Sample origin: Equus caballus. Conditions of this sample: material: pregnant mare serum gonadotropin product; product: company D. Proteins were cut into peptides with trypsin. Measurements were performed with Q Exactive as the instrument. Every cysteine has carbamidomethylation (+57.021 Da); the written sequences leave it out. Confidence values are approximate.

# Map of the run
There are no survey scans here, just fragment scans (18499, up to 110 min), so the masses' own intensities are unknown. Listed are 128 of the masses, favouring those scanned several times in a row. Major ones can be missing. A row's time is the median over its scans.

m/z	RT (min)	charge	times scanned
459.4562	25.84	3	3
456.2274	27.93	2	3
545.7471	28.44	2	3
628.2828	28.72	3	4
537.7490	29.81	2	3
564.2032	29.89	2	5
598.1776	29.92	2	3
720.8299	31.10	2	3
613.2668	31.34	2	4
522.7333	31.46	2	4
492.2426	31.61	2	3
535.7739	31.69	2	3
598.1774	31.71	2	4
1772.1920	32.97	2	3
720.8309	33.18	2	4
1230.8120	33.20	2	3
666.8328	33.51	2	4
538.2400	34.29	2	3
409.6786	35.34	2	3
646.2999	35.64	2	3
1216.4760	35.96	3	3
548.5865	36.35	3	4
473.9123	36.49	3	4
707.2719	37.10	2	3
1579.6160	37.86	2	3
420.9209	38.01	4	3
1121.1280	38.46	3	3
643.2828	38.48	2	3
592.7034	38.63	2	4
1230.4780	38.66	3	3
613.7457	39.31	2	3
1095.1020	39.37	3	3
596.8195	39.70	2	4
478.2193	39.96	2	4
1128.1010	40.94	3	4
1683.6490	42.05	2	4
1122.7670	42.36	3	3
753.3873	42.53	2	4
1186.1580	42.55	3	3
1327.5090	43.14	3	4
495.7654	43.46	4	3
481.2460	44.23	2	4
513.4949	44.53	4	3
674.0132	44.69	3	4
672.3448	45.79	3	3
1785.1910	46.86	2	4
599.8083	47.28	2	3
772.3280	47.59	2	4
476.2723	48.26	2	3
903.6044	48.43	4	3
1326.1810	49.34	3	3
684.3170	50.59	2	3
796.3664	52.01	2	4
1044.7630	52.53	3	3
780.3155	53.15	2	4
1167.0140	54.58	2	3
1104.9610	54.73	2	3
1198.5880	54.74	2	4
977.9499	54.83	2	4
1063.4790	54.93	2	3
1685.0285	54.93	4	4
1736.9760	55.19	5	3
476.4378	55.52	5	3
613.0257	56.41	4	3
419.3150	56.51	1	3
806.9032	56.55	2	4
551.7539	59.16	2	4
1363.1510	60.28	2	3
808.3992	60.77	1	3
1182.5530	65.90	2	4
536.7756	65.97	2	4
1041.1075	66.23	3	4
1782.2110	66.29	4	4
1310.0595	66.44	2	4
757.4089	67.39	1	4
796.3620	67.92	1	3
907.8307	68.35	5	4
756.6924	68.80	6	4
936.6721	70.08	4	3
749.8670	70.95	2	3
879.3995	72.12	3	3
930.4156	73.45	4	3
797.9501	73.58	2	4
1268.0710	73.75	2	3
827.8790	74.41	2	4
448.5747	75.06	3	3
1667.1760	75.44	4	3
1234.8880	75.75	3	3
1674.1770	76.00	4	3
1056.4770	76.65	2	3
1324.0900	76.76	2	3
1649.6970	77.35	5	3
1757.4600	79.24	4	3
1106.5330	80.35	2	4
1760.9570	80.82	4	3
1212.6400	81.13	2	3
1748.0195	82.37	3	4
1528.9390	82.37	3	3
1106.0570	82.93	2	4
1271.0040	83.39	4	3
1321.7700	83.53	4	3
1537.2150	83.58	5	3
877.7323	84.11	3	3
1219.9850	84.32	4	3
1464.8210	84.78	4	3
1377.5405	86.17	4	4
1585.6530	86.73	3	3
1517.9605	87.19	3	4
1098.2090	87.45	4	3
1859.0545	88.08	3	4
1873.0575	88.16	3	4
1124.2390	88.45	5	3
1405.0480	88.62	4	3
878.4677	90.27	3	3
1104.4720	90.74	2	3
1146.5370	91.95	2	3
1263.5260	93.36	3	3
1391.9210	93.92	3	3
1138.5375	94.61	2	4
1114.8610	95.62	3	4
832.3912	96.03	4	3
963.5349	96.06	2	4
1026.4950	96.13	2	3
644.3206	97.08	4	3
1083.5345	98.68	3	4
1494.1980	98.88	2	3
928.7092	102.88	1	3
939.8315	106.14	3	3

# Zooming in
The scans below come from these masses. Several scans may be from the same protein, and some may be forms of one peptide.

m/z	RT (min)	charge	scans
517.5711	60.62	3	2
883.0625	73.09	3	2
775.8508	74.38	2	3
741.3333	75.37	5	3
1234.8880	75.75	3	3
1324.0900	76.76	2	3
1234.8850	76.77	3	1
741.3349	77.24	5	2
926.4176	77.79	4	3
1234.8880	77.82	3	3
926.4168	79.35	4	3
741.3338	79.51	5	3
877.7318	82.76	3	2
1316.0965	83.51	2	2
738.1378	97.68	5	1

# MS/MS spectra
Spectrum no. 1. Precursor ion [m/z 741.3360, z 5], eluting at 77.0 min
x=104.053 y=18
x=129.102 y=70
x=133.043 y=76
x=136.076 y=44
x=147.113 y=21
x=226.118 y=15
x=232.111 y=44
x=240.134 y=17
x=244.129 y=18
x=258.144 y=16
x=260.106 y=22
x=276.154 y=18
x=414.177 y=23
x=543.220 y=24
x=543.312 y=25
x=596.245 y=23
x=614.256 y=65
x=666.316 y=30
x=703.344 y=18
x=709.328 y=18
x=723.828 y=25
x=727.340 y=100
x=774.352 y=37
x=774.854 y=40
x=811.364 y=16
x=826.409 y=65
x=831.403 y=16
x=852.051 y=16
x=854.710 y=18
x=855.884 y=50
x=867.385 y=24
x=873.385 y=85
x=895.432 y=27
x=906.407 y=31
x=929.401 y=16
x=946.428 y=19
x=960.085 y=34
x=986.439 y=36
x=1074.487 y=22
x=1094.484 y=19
Best hit: EFHEAIVCVGMDKSEIM(+15.99)YTDEKQDQCGPLEK
Assignment confidence: 0.75
Alternatives: EFHEAIVCVGM(+15.99)DKSEIMYTDEKQDQCGPLEK, 0.20
Source protein: Lipocalin/cytosolic fatty-acid binding domain-containing protein (LOC100050100, A0A9L0RPN5)
Peak labels (first sequence): y1 (147.113), y2 (276.154), y5 (543.312), y6 (703.344), y7 (831.403), y8 (946.428), y9 (1074.487), y11^2 (666.316), y12^2 (723.828), y13^2 (774.352), y14^2 (855.884), y15^2 (929.401), y22^3 (873.385), y23^3 (906.407), b3 (414.177), b4 (543.220), b5 (614.256), b6 (727.340), b7 (826.409), b8 (986.439), y1-H2O (129.102), y2-H2O (258.144), b5-H2O (596.245), b6-H2O (709.328), int VC-CO (232.111), int DK (244.129), int VC (260.106), M immonium (104.053), C(cam) immonium (133.043), Y immonium (136.076), y13^2 isotope (774.854)

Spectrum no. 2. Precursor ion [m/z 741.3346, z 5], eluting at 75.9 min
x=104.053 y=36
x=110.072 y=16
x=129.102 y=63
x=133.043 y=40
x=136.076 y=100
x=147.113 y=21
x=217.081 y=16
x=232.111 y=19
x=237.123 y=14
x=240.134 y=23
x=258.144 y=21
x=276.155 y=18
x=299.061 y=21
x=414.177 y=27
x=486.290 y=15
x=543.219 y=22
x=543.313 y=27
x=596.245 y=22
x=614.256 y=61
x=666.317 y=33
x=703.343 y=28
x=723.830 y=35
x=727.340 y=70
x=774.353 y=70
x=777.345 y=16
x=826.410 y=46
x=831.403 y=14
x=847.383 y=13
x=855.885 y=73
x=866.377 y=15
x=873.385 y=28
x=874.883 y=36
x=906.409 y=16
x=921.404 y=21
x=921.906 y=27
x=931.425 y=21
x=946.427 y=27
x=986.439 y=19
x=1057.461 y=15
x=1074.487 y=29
Best hit: EFHEAIVCVGM(+15.99)DKSEIMYTDEKQDQCGPLEK
Assignment confidence: 0.99
Alternatives: none in contention
Source protein: Lipocalin/cytosolic fatty-acid binding domain-containing protein (LOC100050100, A0A9L0RPN5)
Peak labels: y1 (147.113), y2 (276.155), y4 (486.290), y5 (543.313), y6 (703.343), y7 (831.403), y8 (946.427), y9 (1074.487), y11^2 (666.317), y12^2 (723.830), y13^2 (774.353), y14^2 (855.885), y15^2 (921.404), y22^3 (873.385), y23^3 (906.409), b3 (414.177), b4 (543.219), b5 (614.256), b6 (727.340), b7 (826.410), b8 (986.439), b15^2 (874.883), b16^2 (931.425), y1-H2O (129.102), y2-H2O (258.144), y9-NH3 (1057.461), b5-H2O (596.245), b15-NH3^2 (866.377), int SE (217.081), M immonium (104.053), H immonium (110.072), C(cam) immonium (133.043), Y immonium (136.076), y15^2 isotope (921.906)

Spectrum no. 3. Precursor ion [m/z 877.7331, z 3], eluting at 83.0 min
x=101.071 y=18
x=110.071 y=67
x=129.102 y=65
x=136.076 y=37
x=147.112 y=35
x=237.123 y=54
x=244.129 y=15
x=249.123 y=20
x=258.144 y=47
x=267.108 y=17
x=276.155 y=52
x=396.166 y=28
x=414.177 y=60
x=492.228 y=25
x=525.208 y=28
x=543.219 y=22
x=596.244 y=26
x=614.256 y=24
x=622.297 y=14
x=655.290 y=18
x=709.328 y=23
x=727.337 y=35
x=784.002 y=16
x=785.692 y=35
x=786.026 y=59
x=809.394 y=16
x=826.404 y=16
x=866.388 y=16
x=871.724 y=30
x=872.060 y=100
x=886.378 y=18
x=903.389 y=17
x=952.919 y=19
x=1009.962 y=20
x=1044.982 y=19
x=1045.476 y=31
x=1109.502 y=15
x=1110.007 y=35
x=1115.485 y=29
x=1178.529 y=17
Against scan 2, this peptide measures about 1071.46 Da lighter. Shared peaks include that scan's b3, b4, b5, b6, b7, y1 and y2.
Best hit: EFHEAIVCVGMDKSEIMYTDEK
Assignment confidence: 0.99
Alternatives: none in contention
Source protein: Lipocalin/cytosolic fatty-acid binding domain-containing protein (LOC100050100, A0A9L0RPN5)
Peak labels: y1 (147.112), y2 (276.155), y4 (492.228), y5 (655.290), y9 (1115.485), y10^2 (622.297), y15^2 (903.389), y16^2 (952.919), y18^2 (1044.982), y19^2 (1109.502), y20^3 (785.692), b3 (414.177), b4 (543.219), b5 (614.256), b6 (727.337), b7 (826.404), b20^2 (1178.529), y1-H2O (129.102), y2-H2O (258.144), b3-H2O (396.166), b4-H2O (525.208), b5-H2O (596.244), b6-H2O (709.328), a2 (249.123), p-H2O^3 (871.724), p-NH3^3 (872.060), int DK (244.129), int HE (267.108), H immonium (110.071), Y immonium (136.076), y20^3 isotope (786.026), y18^2 isotope (1045.476), y19^2 isotope (1110.007)

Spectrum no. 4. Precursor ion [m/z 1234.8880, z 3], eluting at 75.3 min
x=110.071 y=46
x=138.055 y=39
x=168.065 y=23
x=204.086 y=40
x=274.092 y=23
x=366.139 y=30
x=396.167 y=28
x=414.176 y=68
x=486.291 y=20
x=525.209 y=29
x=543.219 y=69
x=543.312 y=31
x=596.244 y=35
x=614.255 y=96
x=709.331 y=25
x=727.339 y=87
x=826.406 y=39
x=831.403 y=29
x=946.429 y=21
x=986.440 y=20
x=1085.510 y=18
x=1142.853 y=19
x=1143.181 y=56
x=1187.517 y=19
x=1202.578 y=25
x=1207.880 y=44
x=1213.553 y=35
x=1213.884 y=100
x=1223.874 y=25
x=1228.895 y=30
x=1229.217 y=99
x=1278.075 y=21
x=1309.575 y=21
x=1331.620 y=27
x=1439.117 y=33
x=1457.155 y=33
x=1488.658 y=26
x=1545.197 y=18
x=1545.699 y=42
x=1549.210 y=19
The same neutral mass as scan 2, in a different charge state. A modification may sit on another residue here, which would move the fragments between the two sites. Shared peaks include scan 2's b5, b6, b7, b8, y4, y5, y7 and y8.
Best hit: EFHEAIVCVGMDKSEIM(+15.99)YTDEKQDQCGPLEK
Assignment confidence: 0.65
Alternatives: EFHEAIVCVGM(+15.99)DKSEIMYTDEKQDQCGPLEK, 0.25
Source protein: Lipocalin/cytosolic fatty-acid binding domain-containing protein (LOC100050100, A0A9L0RPN5)
Peak labels (first sequence): y4 (486.291), y5 (543.312), y7 (831.403), y8 (946.429), y10 (1202.578), y11 (1331.620), y22^2 (1309.575), y24^2 (1439.117), y25^2 (1488.658), y26^2 (1545.197), y29^3 (1142.853), b3 (414.176), b4 (543.219), b5 (614.255), b6 (727.339), b7 (826.406), b8 (986.440), b9 (1085.510), b3-H2O (396.167), b4-H2O (525.209), b5-H2O (596.244), b6-H2O (709.331), p-CH4SO^3 (1213.553), p-NH3^3 (1229.217), H immonium (110.071), y29^3 isotope (1143.181), p-CH4SO^3 isotope (1213.884), y26^2 isotope (1545.699)

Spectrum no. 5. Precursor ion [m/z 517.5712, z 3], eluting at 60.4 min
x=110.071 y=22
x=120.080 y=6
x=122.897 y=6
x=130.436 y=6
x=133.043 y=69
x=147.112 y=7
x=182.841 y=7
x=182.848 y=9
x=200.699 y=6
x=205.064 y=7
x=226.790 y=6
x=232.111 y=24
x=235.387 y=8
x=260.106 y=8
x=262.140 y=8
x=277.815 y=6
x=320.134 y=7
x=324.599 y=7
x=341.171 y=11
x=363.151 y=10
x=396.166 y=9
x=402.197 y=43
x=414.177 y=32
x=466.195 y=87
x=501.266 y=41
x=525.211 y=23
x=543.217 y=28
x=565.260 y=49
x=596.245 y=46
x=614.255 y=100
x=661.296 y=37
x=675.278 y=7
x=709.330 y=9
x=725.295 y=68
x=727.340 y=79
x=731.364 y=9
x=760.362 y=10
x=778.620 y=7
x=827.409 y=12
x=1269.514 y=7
Compared with scan 2, the neutral mass is about 2151.94 Da lighter. The peaks in common include scan 2's b3, b4, b5, b6 and y1.
Best hit: EFHEAIVCVGM(+15.99)DK
Assignment confidence: 0.99
Alternatives: none in contention
Source protein: Lipocalin/cytosolic fatty-acid binding domain-containing protein (LOC100050100, A0A9L0RPN5)
Peak labels: y1 (147.112), y2 (262.140), y4 (466.195), y5 (565.260), y6 (725.295), y6^2 (363.151), b3 (414.177), b4 (543.217), b5 (614.255), b6 (727.340), y4-CH4SO (402.197), y5-CH4SO (501.266), y6-CH4SO (661.296), y7-CH4SO (760.362), b3-H2O (396.166), b4-H2O (525.211), b5-H2O (596.245), b6-H2O (709.330), int GM(+15.99) (205.064), int VC-CO (232.111), int VC (260.106), H immonium (110.071), F immonium (120.080), C(cam) immonium (133.043)

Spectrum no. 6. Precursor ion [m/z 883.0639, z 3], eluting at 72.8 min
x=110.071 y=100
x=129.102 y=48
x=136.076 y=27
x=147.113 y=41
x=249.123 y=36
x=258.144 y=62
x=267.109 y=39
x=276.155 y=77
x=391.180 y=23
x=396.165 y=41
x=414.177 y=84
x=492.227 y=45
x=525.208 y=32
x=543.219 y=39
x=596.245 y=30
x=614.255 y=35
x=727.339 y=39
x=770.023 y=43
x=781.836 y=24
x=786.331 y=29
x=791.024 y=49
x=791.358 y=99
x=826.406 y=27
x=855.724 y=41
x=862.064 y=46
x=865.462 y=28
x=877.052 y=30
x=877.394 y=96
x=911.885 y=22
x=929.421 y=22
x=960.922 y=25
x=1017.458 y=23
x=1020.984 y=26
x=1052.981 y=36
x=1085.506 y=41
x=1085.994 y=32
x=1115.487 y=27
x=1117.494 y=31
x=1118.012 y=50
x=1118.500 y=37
Compared with scan 3, the neutral mass is about 15.99 Da heavier. Recurring here: that scan's b4, b5, b6, b7, y1, y2, y4 and y9. Shifted by that mass, divided by the ion's charge: that scan's y16^2 to 960.922, y18^2 to 1052.981, y19^2 to 1117.494, y20^3 to 791.024.
Best hit: EFHEAIVCVGM(+15.99)DKSEIMYTDEK
Assignment confidence: 0.99
Alternatives: none in contention
Source protein: Lipocalin/cytosolic fatty-acid binding domain-containing protein (LOC100050100, A0A9L0RPN5)
Peak labels: y1 (147.113), y2 (276.155), y3 (391.180), y4 (492.227), y6 (786.331), y9 (1115.487), y13^2 (781.836), y16^2 (960.922), y17^2 (1017.458), y18^2 (1052.981), y19^2 (1117.494), y20^3 (791.024), b3 (414.177), b4 (543.219), b5 (614.255), b6 (727.339), b7 (826.406), b9 (1085.506), y1-H2O (129.102), y2-H2O (258.144), y18-CH4SO^2 (1020.984), b3-H2O (396.165), b4-H2O (525.208), b5-H2O (596.245), a2 (249.123), p-H2O^3 (877.052), int HE (267.109), H immonium (110.071), Y immonium (136.076), y20^3 isotope (791.358)

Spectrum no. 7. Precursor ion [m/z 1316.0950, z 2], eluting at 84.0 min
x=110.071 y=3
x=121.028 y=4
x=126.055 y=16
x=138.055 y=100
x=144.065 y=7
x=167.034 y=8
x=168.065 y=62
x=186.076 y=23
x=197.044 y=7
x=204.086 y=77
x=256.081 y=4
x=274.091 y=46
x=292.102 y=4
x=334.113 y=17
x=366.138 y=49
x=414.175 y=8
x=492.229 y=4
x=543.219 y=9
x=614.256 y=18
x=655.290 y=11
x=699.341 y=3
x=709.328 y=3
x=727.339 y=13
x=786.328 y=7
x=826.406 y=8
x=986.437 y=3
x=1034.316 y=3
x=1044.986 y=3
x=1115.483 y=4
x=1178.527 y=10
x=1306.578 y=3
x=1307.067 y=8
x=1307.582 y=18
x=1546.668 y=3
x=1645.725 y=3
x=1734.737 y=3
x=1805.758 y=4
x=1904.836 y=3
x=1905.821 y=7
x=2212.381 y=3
The same neutral mass as scan 3, at another charge. Recurring here: scan 3's b5, b6, b7, b20^2, y4, y5, y9 and y18^2.
Best hit: EFHEAIVCVGMDKSEIMYTDEK
Assignment confidence: 0.99
Alternatives: none in contention
Source protein: Lipocalin/cytosolic fatty-acid binding domain-containing protein (LOC100050100, A0A9L0RPN5)
Peak labels: y4 (492.229), y5 (655.290), y6 (786.328), y9 (1115.483), y13 (1546.668), y14 (1645.725), y15 (1805.758), y16 (1904.836), y18^2 (1044.986), b3 (414.175), b4 (543.219), b5 (614.256), b6 (727.339), b7 (826.406), b8 (986.437), b20^2 (1178.527), b6-H2O (709.328), a6 (699.341), p-H2O^2 (1307.067), p-NH3^2 (1307.582), H immonium (110.071)

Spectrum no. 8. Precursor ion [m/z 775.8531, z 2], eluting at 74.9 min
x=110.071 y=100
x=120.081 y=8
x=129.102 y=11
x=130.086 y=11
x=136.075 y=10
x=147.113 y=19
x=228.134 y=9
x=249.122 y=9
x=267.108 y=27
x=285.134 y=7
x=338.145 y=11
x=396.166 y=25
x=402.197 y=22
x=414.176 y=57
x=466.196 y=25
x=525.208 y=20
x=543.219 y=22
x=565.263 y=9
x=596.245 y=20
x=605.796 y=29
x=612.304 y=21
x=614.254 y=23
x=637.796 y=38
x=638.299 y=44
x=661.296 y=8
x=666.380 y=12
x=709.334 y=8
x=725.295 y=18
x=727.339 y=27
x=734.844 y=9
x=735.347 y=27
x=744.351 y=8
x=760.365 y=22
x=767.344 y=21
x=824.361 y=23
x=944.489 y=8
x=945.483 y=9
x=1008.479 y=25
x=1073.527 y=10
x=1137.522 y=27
The same neutral mass as scan 5, in a different charge state, but 15 min later. Shared peaks include scan 5's b3, b4, b5, b6, y1, y4, y5 and y6.
Best hit: EFHEAIVCVGM(+15.99)DK
Assignment confidence: 0.99
Alternatives: none in contention
Source protein: Lipocalin/cytosolic fatty-acid binding domain-containing protein (LOC100050100, A0A9L0RPN5)
Peak labels: y1 (147.113), y4 (466.196), y5 (565.263), y6 (725.295), y7 (824.361), y9 (1008.479), y10 (1137.522), y11^2 (637.796), b3 (414.176), b4 (543.219), b5 (614.254), b6 (727.339), y1-H2O (129.102), y1-NH3 (130.086), y4-CH4SO (402.197), y6-CH4SO (661.296), y7-CH4SO (760.365), y9-CH4SO (944.489), y10-CH4SO (1073.527), y11-CH4SO^2 (605.796), b3-H2O (396.166), b4-H2O (525.208), b5-H2O (596.245), b6-H2O (709.334), a2 (249.122), p-NH3^2 (767.344), int HE (267.108), int FH (285.134), int HEA (338.145), H immonium (110.071), F immonium (120.081), y11^2 isotope (638.299)

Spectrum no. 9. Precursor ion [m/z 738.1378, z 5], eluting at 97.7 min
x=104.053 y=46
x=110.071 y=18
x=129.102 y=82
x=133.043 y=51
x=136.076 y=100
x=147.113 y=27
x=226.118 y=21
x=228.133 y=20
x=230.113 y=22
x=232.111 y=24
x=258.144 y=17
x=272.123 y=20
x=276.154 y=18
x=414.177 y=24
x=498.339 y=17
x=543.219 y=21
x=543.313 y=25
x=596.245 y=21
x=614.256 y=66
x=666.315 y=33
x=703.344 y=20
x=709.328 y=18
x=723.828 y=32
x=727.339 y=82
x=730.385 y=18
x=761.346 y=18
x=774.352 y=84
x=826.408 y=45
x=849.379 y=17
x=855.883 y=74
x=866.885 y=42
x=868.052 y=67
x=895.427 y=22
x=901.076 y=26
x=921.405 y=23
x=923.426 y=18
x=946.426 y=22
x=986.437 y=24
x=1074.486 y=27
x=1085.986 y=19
Against scan 2, the neutral mass is about 15.98 Da lighter. The peaks in common include scan 2's y6, y8, y9, y11^2, y12^2, y13^2, y14^2 and y15^2. Moved by the same mass, divided by the ion's charge: that scan's b15^2 to 866.885, b16^2 to 923.426, y22^3 to 868.052, y23^3 to 901.076.
Best hit: EFHEAIVCVGMDKSEIMYTDEKQDQCGPLEK
Assignment confidence: 0.99
Alternatives: none in contention
Source protein: Lipocalin/cytosolic fatty-acid binding domain-containing protein (LOC100050100, A0A9L0RPN5)
Peak labels: y1 (147.113), y2 (276.154), y5 (543.313), y6 (703.344), y8 (946.426), y9 (1074.486), y11^2 (666.315), y12^2 (723.828), y13^2 (774.352), y14^2 (855.883), y15^2 (921.405), y18^2 (1085.986), y22^3 (868.052), y23^3 (901.076), b3 (414.177), b4 (543.219), b5 (614.256), b6 (727.339), b7 (826.408), b8 (986.437), b15^2 (866.885), b16^2 (923.426), y1-H2O (129.102), y2-H2O (258.144), b5-H2O (596.245), b6-H2O (709.328), M immonium (104.053), H immonium (110.071), C(cam) immonium (133.043), Y immonium (136.076)

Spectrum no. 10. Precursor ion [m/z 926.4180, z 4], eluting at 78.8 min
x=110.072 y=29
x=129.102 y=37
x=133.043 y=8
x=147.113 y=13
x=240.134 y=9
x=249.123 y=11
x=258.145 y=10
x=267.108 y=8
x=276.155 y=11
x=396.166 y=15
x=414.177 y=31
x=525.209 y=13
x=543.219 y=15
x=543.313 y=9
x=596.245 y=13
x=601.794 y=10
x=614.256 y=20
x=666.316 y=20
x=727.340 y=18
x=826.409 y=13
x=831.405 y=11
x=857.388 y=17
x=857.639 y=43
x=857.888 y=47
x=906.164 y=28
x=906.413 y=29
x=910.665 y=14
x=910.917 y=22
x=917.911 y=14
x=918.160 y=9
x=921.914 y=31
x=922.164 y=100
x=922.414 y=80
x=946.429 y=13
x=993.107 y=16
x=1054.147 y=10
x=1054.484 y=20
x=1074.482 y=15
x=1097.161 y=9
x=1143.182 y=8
Best hit: EFHEAIVCVGMDKSEIM(+15.99)YTDEKQDQCGPLEK
Assignment confidence: 0.50
Alternatives: EFHEAIVCVGM(+15.99)DKSEIMYTDEKQDQCGPLEK, 0.40
Source protein: Lipocalin/cytosolic fatty-acid binding domain-containing protein (LOC100050100, A0A9L0RPN5)
Peak labels (first sequence): y1 (147.113), y2 (276.155), y5 (543.313), y7 (831.405), y8 (946.429), y9 (1074.482), y10^2 (601.794), y11^2 (666.316), y23^3 (906.413), y27^3 (1054.147), y28^3 (1097.161), y29^4 (857.388), b3 (414.177), b4 (543.219), b5 (614.256), b6 (727.340), b7 (826.409), y1-H2O (129.102), y2-H2O (258.145), b3-H2O (396.166), b4-H2O (525.209), b5-H2O (596.245), b15-H2O^2 (857.888), a2 (249.123), p-H2O^4 (921.914), p-NH3^4 (922.164), int HE (267.108), H immonium (110.072), C(cam) immonium (133.043), y29^4 isotope (857.639), p-NH3^4 isotope (922.414), y27^3 isotope (1054.484)

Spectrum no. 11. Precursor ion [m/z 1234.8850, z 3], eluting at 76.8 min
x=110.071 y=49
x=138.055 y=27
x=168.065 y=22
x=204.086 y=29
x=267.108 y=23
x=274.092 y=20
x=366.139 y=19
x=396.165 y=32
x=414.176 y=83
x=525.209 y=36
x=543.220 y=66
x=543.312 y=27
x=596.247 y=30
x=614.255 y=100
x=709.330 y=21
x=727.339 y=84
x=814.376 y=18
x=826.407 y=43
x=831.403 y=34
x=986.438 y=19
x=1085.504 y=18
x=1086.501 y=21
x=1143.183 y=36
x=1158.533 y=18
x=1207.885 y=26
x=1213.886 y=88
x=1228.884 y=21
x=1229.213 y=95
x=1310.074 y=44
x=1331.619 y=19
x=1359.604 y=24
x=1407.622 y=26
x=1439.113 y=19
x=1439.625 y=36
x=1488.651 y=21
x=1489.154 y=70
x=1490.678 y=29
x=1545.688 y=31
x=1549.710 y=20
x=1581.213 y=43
Same neutral mass as scan 2, at another charge. A modification may sit on another residue here, which would move the fragments between the two sites. Recurring here: scan 2's b3, b4, b5, b6, b7, b8, y5 and y7.
Best hit: EFHEAIVCVGMDKSEIM(+15.99)YTDEKQDQCGPLEK
Assignment confidence: 0.65
Alternatives: EFHEAIVCVGM(+15.99)DKSEIMYTDEKQDQCGPLEK, 0.25
Source protein: Lipocalin/cytosolic fatty-acid binding domain-containing protein (LOC100050100, A0A9L0RPN5)
Peak labels (first sequence): y5 (543.312), y7 (831.403), y11 (1331.619), y24^2 (1439.113), y25^2 (1488.651), b3 (414.176), b4 (543.220), b5 (614.255), b6 (727.339), b7 (826.407), b8 (986.438), b9 (1085.504), y7-NH3 (814.376), b3-H2O (396.165), b4-H2O (525.209), b5-H2O (596.247), b6-H2O (709.330), p-H2O^3 (1228.884), p-NH3^3 (1229.213), int HE (267.108), H immonium (110.071), b9 isotope (1086.501), y24^2 isotope (1439.625), y25^2 isotope (1489.154)

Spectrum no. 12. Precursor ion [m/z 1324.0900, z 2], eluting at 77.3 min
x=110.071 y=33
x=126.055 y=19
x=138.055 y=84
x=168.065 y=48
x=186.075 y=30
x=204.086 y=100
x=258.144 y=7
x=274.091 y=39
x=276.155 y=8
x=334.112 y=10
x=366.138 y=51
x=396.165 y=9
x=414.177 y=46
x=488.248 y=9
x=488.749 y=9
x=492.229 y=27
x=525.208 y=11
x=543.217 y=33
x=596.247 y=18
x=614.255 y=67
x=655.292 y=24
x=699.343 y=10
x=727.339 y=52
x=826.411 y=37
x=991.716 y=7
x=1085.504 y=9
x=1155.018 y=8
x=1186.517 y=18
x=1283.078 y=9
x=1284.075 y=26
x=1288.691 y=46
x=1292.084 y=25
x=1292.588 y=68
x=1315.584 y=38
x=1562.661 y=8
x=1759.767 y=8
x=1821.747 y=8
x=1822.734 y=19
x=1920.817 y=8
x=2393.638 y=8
Best hit: EFHEAIVCVGMDKSEIM(+15.99)YTDEK
Assignment confidence: 0.45
Alternatives: EFHEAIVCVGM(+15.99)DKSEIMYTDEK, 0.40
Source protein: Lipocalin/cytosolic fatty-acid binding domain-containing protein (LOC100050100, A0A9L0RPN5)
Peak labels (first sequence): y2 (276.155), y4 (492.229), y5 (655.292), y13 (1562.661), y15 (1821.747), y16 (1920.817), b3 (414.177), b4 (543.217), b5 (614.255), b6 (727.339), b7 (826.411), b9 (1085.504), b20^2 (1186.517), y2-H2O (258.144), b3-H2O (396.165), b4-H2O (525.208), b5-H2O (596.247), a6 (699.343), p-CH4SO^2 (1292.084), p-NH3^2 (1315.584), H immonium (110.071), p-CH4SO^2 isotope (1292.588)

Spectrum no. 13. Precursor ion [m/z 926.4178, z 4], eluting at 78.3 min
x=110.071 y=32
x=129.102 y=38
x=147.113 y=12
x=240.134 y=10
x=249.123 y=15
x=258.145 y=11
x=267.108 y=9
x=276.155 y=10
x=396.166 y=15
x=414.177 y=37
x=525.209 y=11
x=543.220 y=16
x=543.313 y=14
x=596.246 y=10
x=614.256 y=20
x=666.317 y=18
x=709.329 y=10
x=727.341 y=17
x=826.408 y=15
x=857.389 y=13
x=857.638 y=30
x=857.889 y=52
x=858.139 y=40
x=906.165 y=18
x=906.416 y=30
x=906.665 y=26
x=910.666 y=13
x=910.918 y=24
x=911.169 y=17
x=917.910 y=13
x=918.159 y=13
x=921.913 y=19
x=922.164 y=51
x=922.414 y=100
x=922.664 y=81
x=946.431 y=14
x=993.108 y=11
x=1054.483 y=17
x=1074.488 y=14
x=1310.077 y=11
Best hit: EFHEAIVCVGMDKSEIM(+15.99)YTDEKQDQCGPLEK
Assignment confidence: 0.50
Alternatives: EFHEAIVCVGM(+15.99)DKSEIMYTDEKQDQCGPLEK, 0.40
Source protein: Lipocalin/cytosolic fatty-acid binding domain-containing protein (LOC100050100, A0A9L0RPN5)
Peak labels (first sequence): y1 (147.113), y2 (276.155), y5 (543.313), y8 (946.431), y9 (1074.488), y11^2 (666.317), y23^3 (906.416), y29^4 (857.389), b3 (414.177), b4 (543.220), b5 (614.256), b6 (727.341), b7 (826.408), y1-H2O (129.102), y2-H2O (258.145), b3-H2O (396.166), b4-H2O (525.209), b5-H2O (596.246), b6-H2O (709.329), b15-H2O^2 (857.889), a2 (249.123), p-H2O^4 (921.913), p-NH3^4 (922.164), int HE (267.108), H immonium (110.071), y29^4 isotope (857.638), p-NH3^4 isotope (922.414), p-NH3^4 2nd isotope (922.664)

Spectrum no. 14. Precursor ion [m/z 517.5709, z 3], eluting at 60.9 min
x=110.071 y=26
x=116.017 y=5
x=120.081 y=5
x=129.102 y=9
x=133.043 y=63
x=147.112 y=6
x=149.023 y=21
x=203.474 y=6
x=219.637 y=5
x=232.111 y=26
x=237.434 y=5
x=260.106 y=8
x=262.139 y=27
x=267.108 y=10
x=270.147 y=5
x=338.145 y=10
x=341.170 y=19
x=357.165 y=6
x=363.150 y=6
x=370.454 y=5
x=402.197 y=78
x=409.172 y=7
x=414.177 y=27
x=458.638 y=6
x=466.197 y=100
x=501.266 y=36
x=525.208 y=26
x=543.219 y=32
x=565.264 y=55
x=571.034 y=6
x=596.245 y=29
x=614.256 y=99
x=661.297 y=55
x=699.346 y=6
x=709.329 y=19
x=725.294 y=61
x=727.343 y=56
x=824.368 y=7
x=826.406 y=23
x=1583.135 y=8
Same neutral mass as scan 8, in a different charge state, but 14 min earlier. Shared peaks include that scan's b4, b5, b6, y1, y4, y5, y6 and y7.
Best hit: EFHEAIVCVGM(+15.99)DK
Assignment confidence: 0.99
Alternatives: none in contention
Source protein: Lipocalin/cytosolic fatty-acid binding domain-containing protein (LOC100050100, A0A9L0RPN5)
Peak labels: y1 (147.112), y2 (262.139), y3 (409.172), y4 (466.197), y5 (565.264), y6 (725.294), y6^2 (363.150), y7 (824.368), b3 (414.177), b4 (543.219), b5 (614.256), b6 (727.343), b7 (826.406), y1-H2O (129.102), y4-CH4SO (402.197), y5-CH4SO (501.266), y6-CH4SO (661.297), b4-H2O (525.208), b5-H2O (596.245), b6-H2O (709.329), a6 (699.346), int VC-CO (232.111), int VC (260.106), int HE (267.108), int HEA (338.145), H immonium (110.071), F immonium (120.081), C(cam) immonium (133.043)

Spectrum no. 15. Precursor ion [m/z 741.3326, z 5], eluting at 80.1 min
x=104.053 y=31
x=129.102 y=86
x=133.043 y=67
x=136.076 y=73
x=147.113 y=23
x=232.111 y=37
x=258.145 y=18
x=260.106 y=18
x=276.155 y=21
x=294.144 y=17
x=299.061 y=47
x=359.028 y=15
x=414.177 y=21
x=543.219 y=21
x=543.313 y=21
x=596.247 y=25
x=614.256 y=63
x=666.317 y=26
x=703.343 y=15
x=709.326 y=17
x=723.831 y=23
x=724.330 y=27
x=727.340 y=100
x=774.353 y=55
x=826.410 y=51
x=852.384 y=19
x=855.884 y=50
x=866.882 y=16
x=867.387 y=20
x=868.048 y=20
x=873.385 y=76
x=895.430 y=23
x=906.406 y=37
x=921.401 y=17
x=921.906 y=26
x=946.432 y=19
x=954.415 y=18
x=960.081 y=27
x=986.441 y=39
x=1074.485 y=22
The same precursor as scan 2, but 4 min later. The peaks in common include scan 2's y9, y11^2, y12^2, y13^2, y14^2, y15^2, y22^3 and y23^3.
Best hit: EFHEAIVCVGM(+15.99)DKSEIMYTDEKQDQCGPLEK
Assignment confidence: 0.55
Alternatives: EFHEAIVCVGMDKSEIM(+15.99)YTDEKQDQCGPLEK, 0.45
Source protein: Lipocalin/cytosolic fatty-acid binding domain-containing protein (LOC100050100, A0A9L0RPN5)
Peak labels (first sequence): y1 (147.113), y2 (276.155), y5 (543.313), y6 (703.343), y8 (946.432), y9 (1074.485), y11^2 (666.317), y12^2 (723.831), y13^2 (774.353), y14^2 (855.884), y15^2 (921.401), y18^3 (724.330), y22^3 (873.385), y23^3 (906.406), b3 (414.177), b4 (543.219), b5 (614.256), b6 (727.340), b7 (826.410), b8 (986.441), y1-H2O (129.102), y2-H2O (258.145), b5-H2O (596.247), b6-H2O (709.326), int VC-CO (232.111), int VC (260.106), M immonium (104.053), C(cam) immonium (133.043), Y immonium (136.076), y15^2 isotope (921.906)

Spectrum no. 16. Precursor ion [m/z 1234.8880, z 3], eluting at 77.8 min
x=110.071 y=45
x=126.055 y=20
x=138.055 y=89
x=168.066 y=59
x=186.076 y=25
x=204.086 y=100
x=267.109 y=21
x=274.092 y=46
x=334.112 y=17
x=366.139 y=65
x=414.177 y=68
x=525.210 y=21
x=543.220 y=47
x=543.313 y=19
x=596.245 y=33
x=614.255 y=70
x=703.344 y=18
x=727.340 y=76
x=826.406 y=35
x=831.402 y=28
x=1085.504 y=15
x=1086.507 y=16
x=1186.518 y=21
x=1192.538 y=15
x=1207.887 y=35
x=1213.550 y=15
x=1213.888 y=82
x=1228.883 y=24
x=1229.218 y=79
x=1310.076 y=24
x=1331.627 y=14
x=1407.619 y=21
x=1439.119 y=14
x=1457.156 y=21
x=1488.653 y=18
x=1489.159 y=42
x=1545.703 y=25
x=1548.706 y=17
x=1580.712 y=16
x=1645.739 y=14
Same neutral mass as scan 2, in a different charge state, but 2 min later. A modification may sit on another residue here, which would move the fragments between the two sites. The peaks in common include that scan's b3, b4, b5, b6, b7, y5, y6 and y7.
Best hit: EFHEAIVCVGMDKSEIM(+15.99)YTDEKQDQCGPLEK
Assignment confidence: 0.65
Alternatives: EFHEAIVCVGM(+15.99)DKSEIMYTDEKQDQCGPLEK, 0.25
Source protein: Lipocalin/cytosolic fatty-acid binding domain-containing protein (LOC100050100, A0A9L0RPN5)
Peak labels (first sequence): y5 (543.313), y6 (703.344), y7 (831.402), y11 (1331.627), y24^2 (1439.119), y25^2 (1488.653), y27^2 (1580.712), b3 (414.177), b4 (543.220), b5 (614.255), b6 (727.340), b7 (826.406), b9 (1085.504), b20^2 (1186.518), b4-H2O (525.210), b5-H2O (596.245), p-CH4SO^3 (1213.550), p-H2O^3 (1228.883), p-NH3^3 (1229.218), int HE (267.109), H immonium (110.071), b9 isotope (1086.507), y25^2 isotope (1489.159)

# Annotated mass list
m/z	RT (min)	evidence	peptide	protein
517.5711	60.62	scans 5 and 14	EFHEAIVCVGM(+15.99)DK	Lipocalin/cytosolic fatty-acid binding domain-containing protein (A0A9L0RPN5)
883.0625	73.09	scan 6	EFHEAIVCVGM(+15.99)DKSEIMYTDEK	Lipocalin/cytosolic fatty-acid binding domain-containing protein (A0A9L0RPN5)
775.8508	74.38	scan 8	EFHEAIVCVGM(+15.99)DK	Lipocalin/cytosolic fatty-acid binding domain-containing protein (A0A9L0RPN5)
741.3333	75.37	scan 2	EFHEAIVCVGM(+15.99)DKSEIMYTDEKQDQCGPLEK	Lipocalin/cytosolic fatty-acid binding domain-containing protein (A0A9L0RPN5)
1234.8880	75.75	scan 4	EFHEAIVCVGMDKSEIM(+15.99)YTDEKQDQCGPLEK (site uncertain)	Lipocalin/cytosolic fatty-acid binding domain-containing protein (A0A9L0RPN5)
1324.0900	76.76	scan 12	EFHEAIVCVGMDKSEIM(+15.99)YTDEK (site uncertain)	Lipocalin/cytosolic fatty-acid binding domain-containing protein (A0A9L0RPN5)
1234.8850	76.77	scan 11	EFHEAIVCVGMDKSEIM(+15.99)YTDEKQDQCGPLEK (site uncertain)	Lipocalin/cytosolic fatty-acid binding domain-containing protein (A0A9L0RPN5)
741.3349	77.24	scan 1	EFHEAIVCVGMDKSEIM(+15.99)YTDEKQDQCGPLEK (site uncertain)	Lipocalin/cytosolic fatty-acid binding domain-containing protein (A0A9L0RPN5)
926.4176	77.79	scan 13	EFHEAIVCVGMDKSEIM(+15.99)YTDEKQDQCGPLEK (site uncertain)	Lipocalin/cytosolic fatty-acid binding domain-containing protein (A0A9L0RPN5)
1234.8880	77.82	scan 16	EFHEAIVCVGMDKSEIM(+15.99)YTDEKQDQCGPLEK (site uncertain)	Lipocalin/cytosolic fatty-acid binding domain-containing protein (A0A9L0RPN5)
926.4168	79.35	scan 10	EFHEAIVCVGMDKSEIM(+15.99)YTDEKQDQCGPLEK (site uncertain)	Lipocalin/cytosolic fatty-acid binding domain-containing protein (A0A9L0RPN5)
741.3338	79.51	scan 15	EFHEAIVCVGM(+15.99)DKSEIMYTDEKQDQCGPLEK (site uncertain)	Lipocalin/cytosolic fatty-acid binding domain-containing protein (A0A9L0RPN5)
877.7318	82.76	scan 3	EFHEAIVCVGMDKSEIMYTDEK	Lipocalin/cytosolic fatty-acid binding domain-containing protein (A0A9L0RPN5)
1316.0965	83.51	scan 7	EFHEAIVCVGMDKSEIMYTDEK	Lipocalin/cytosolic fatty-acid binding domain-containing protein (A0A9L0RPN5)
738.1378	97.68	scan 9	EFHEAIVCVGMDKSEIMYTDEKQDQCGPLEK	Lipocalin/cytosolic fatty-acid binding domain-containing protein (A0A9L0RPN5)

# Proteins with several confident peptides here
- Scans 1, 2, 3, 4, 5, 6, 7, 8, 9, 10, 11, 12, 13, 14, 15 and 16: 3 peptides of Lipocalin/cytosolic fatty-acid binding domain-containing protein (LOC100050100, A0A9L0RPN5). These scans cover residues 158-188 of its 201 residues.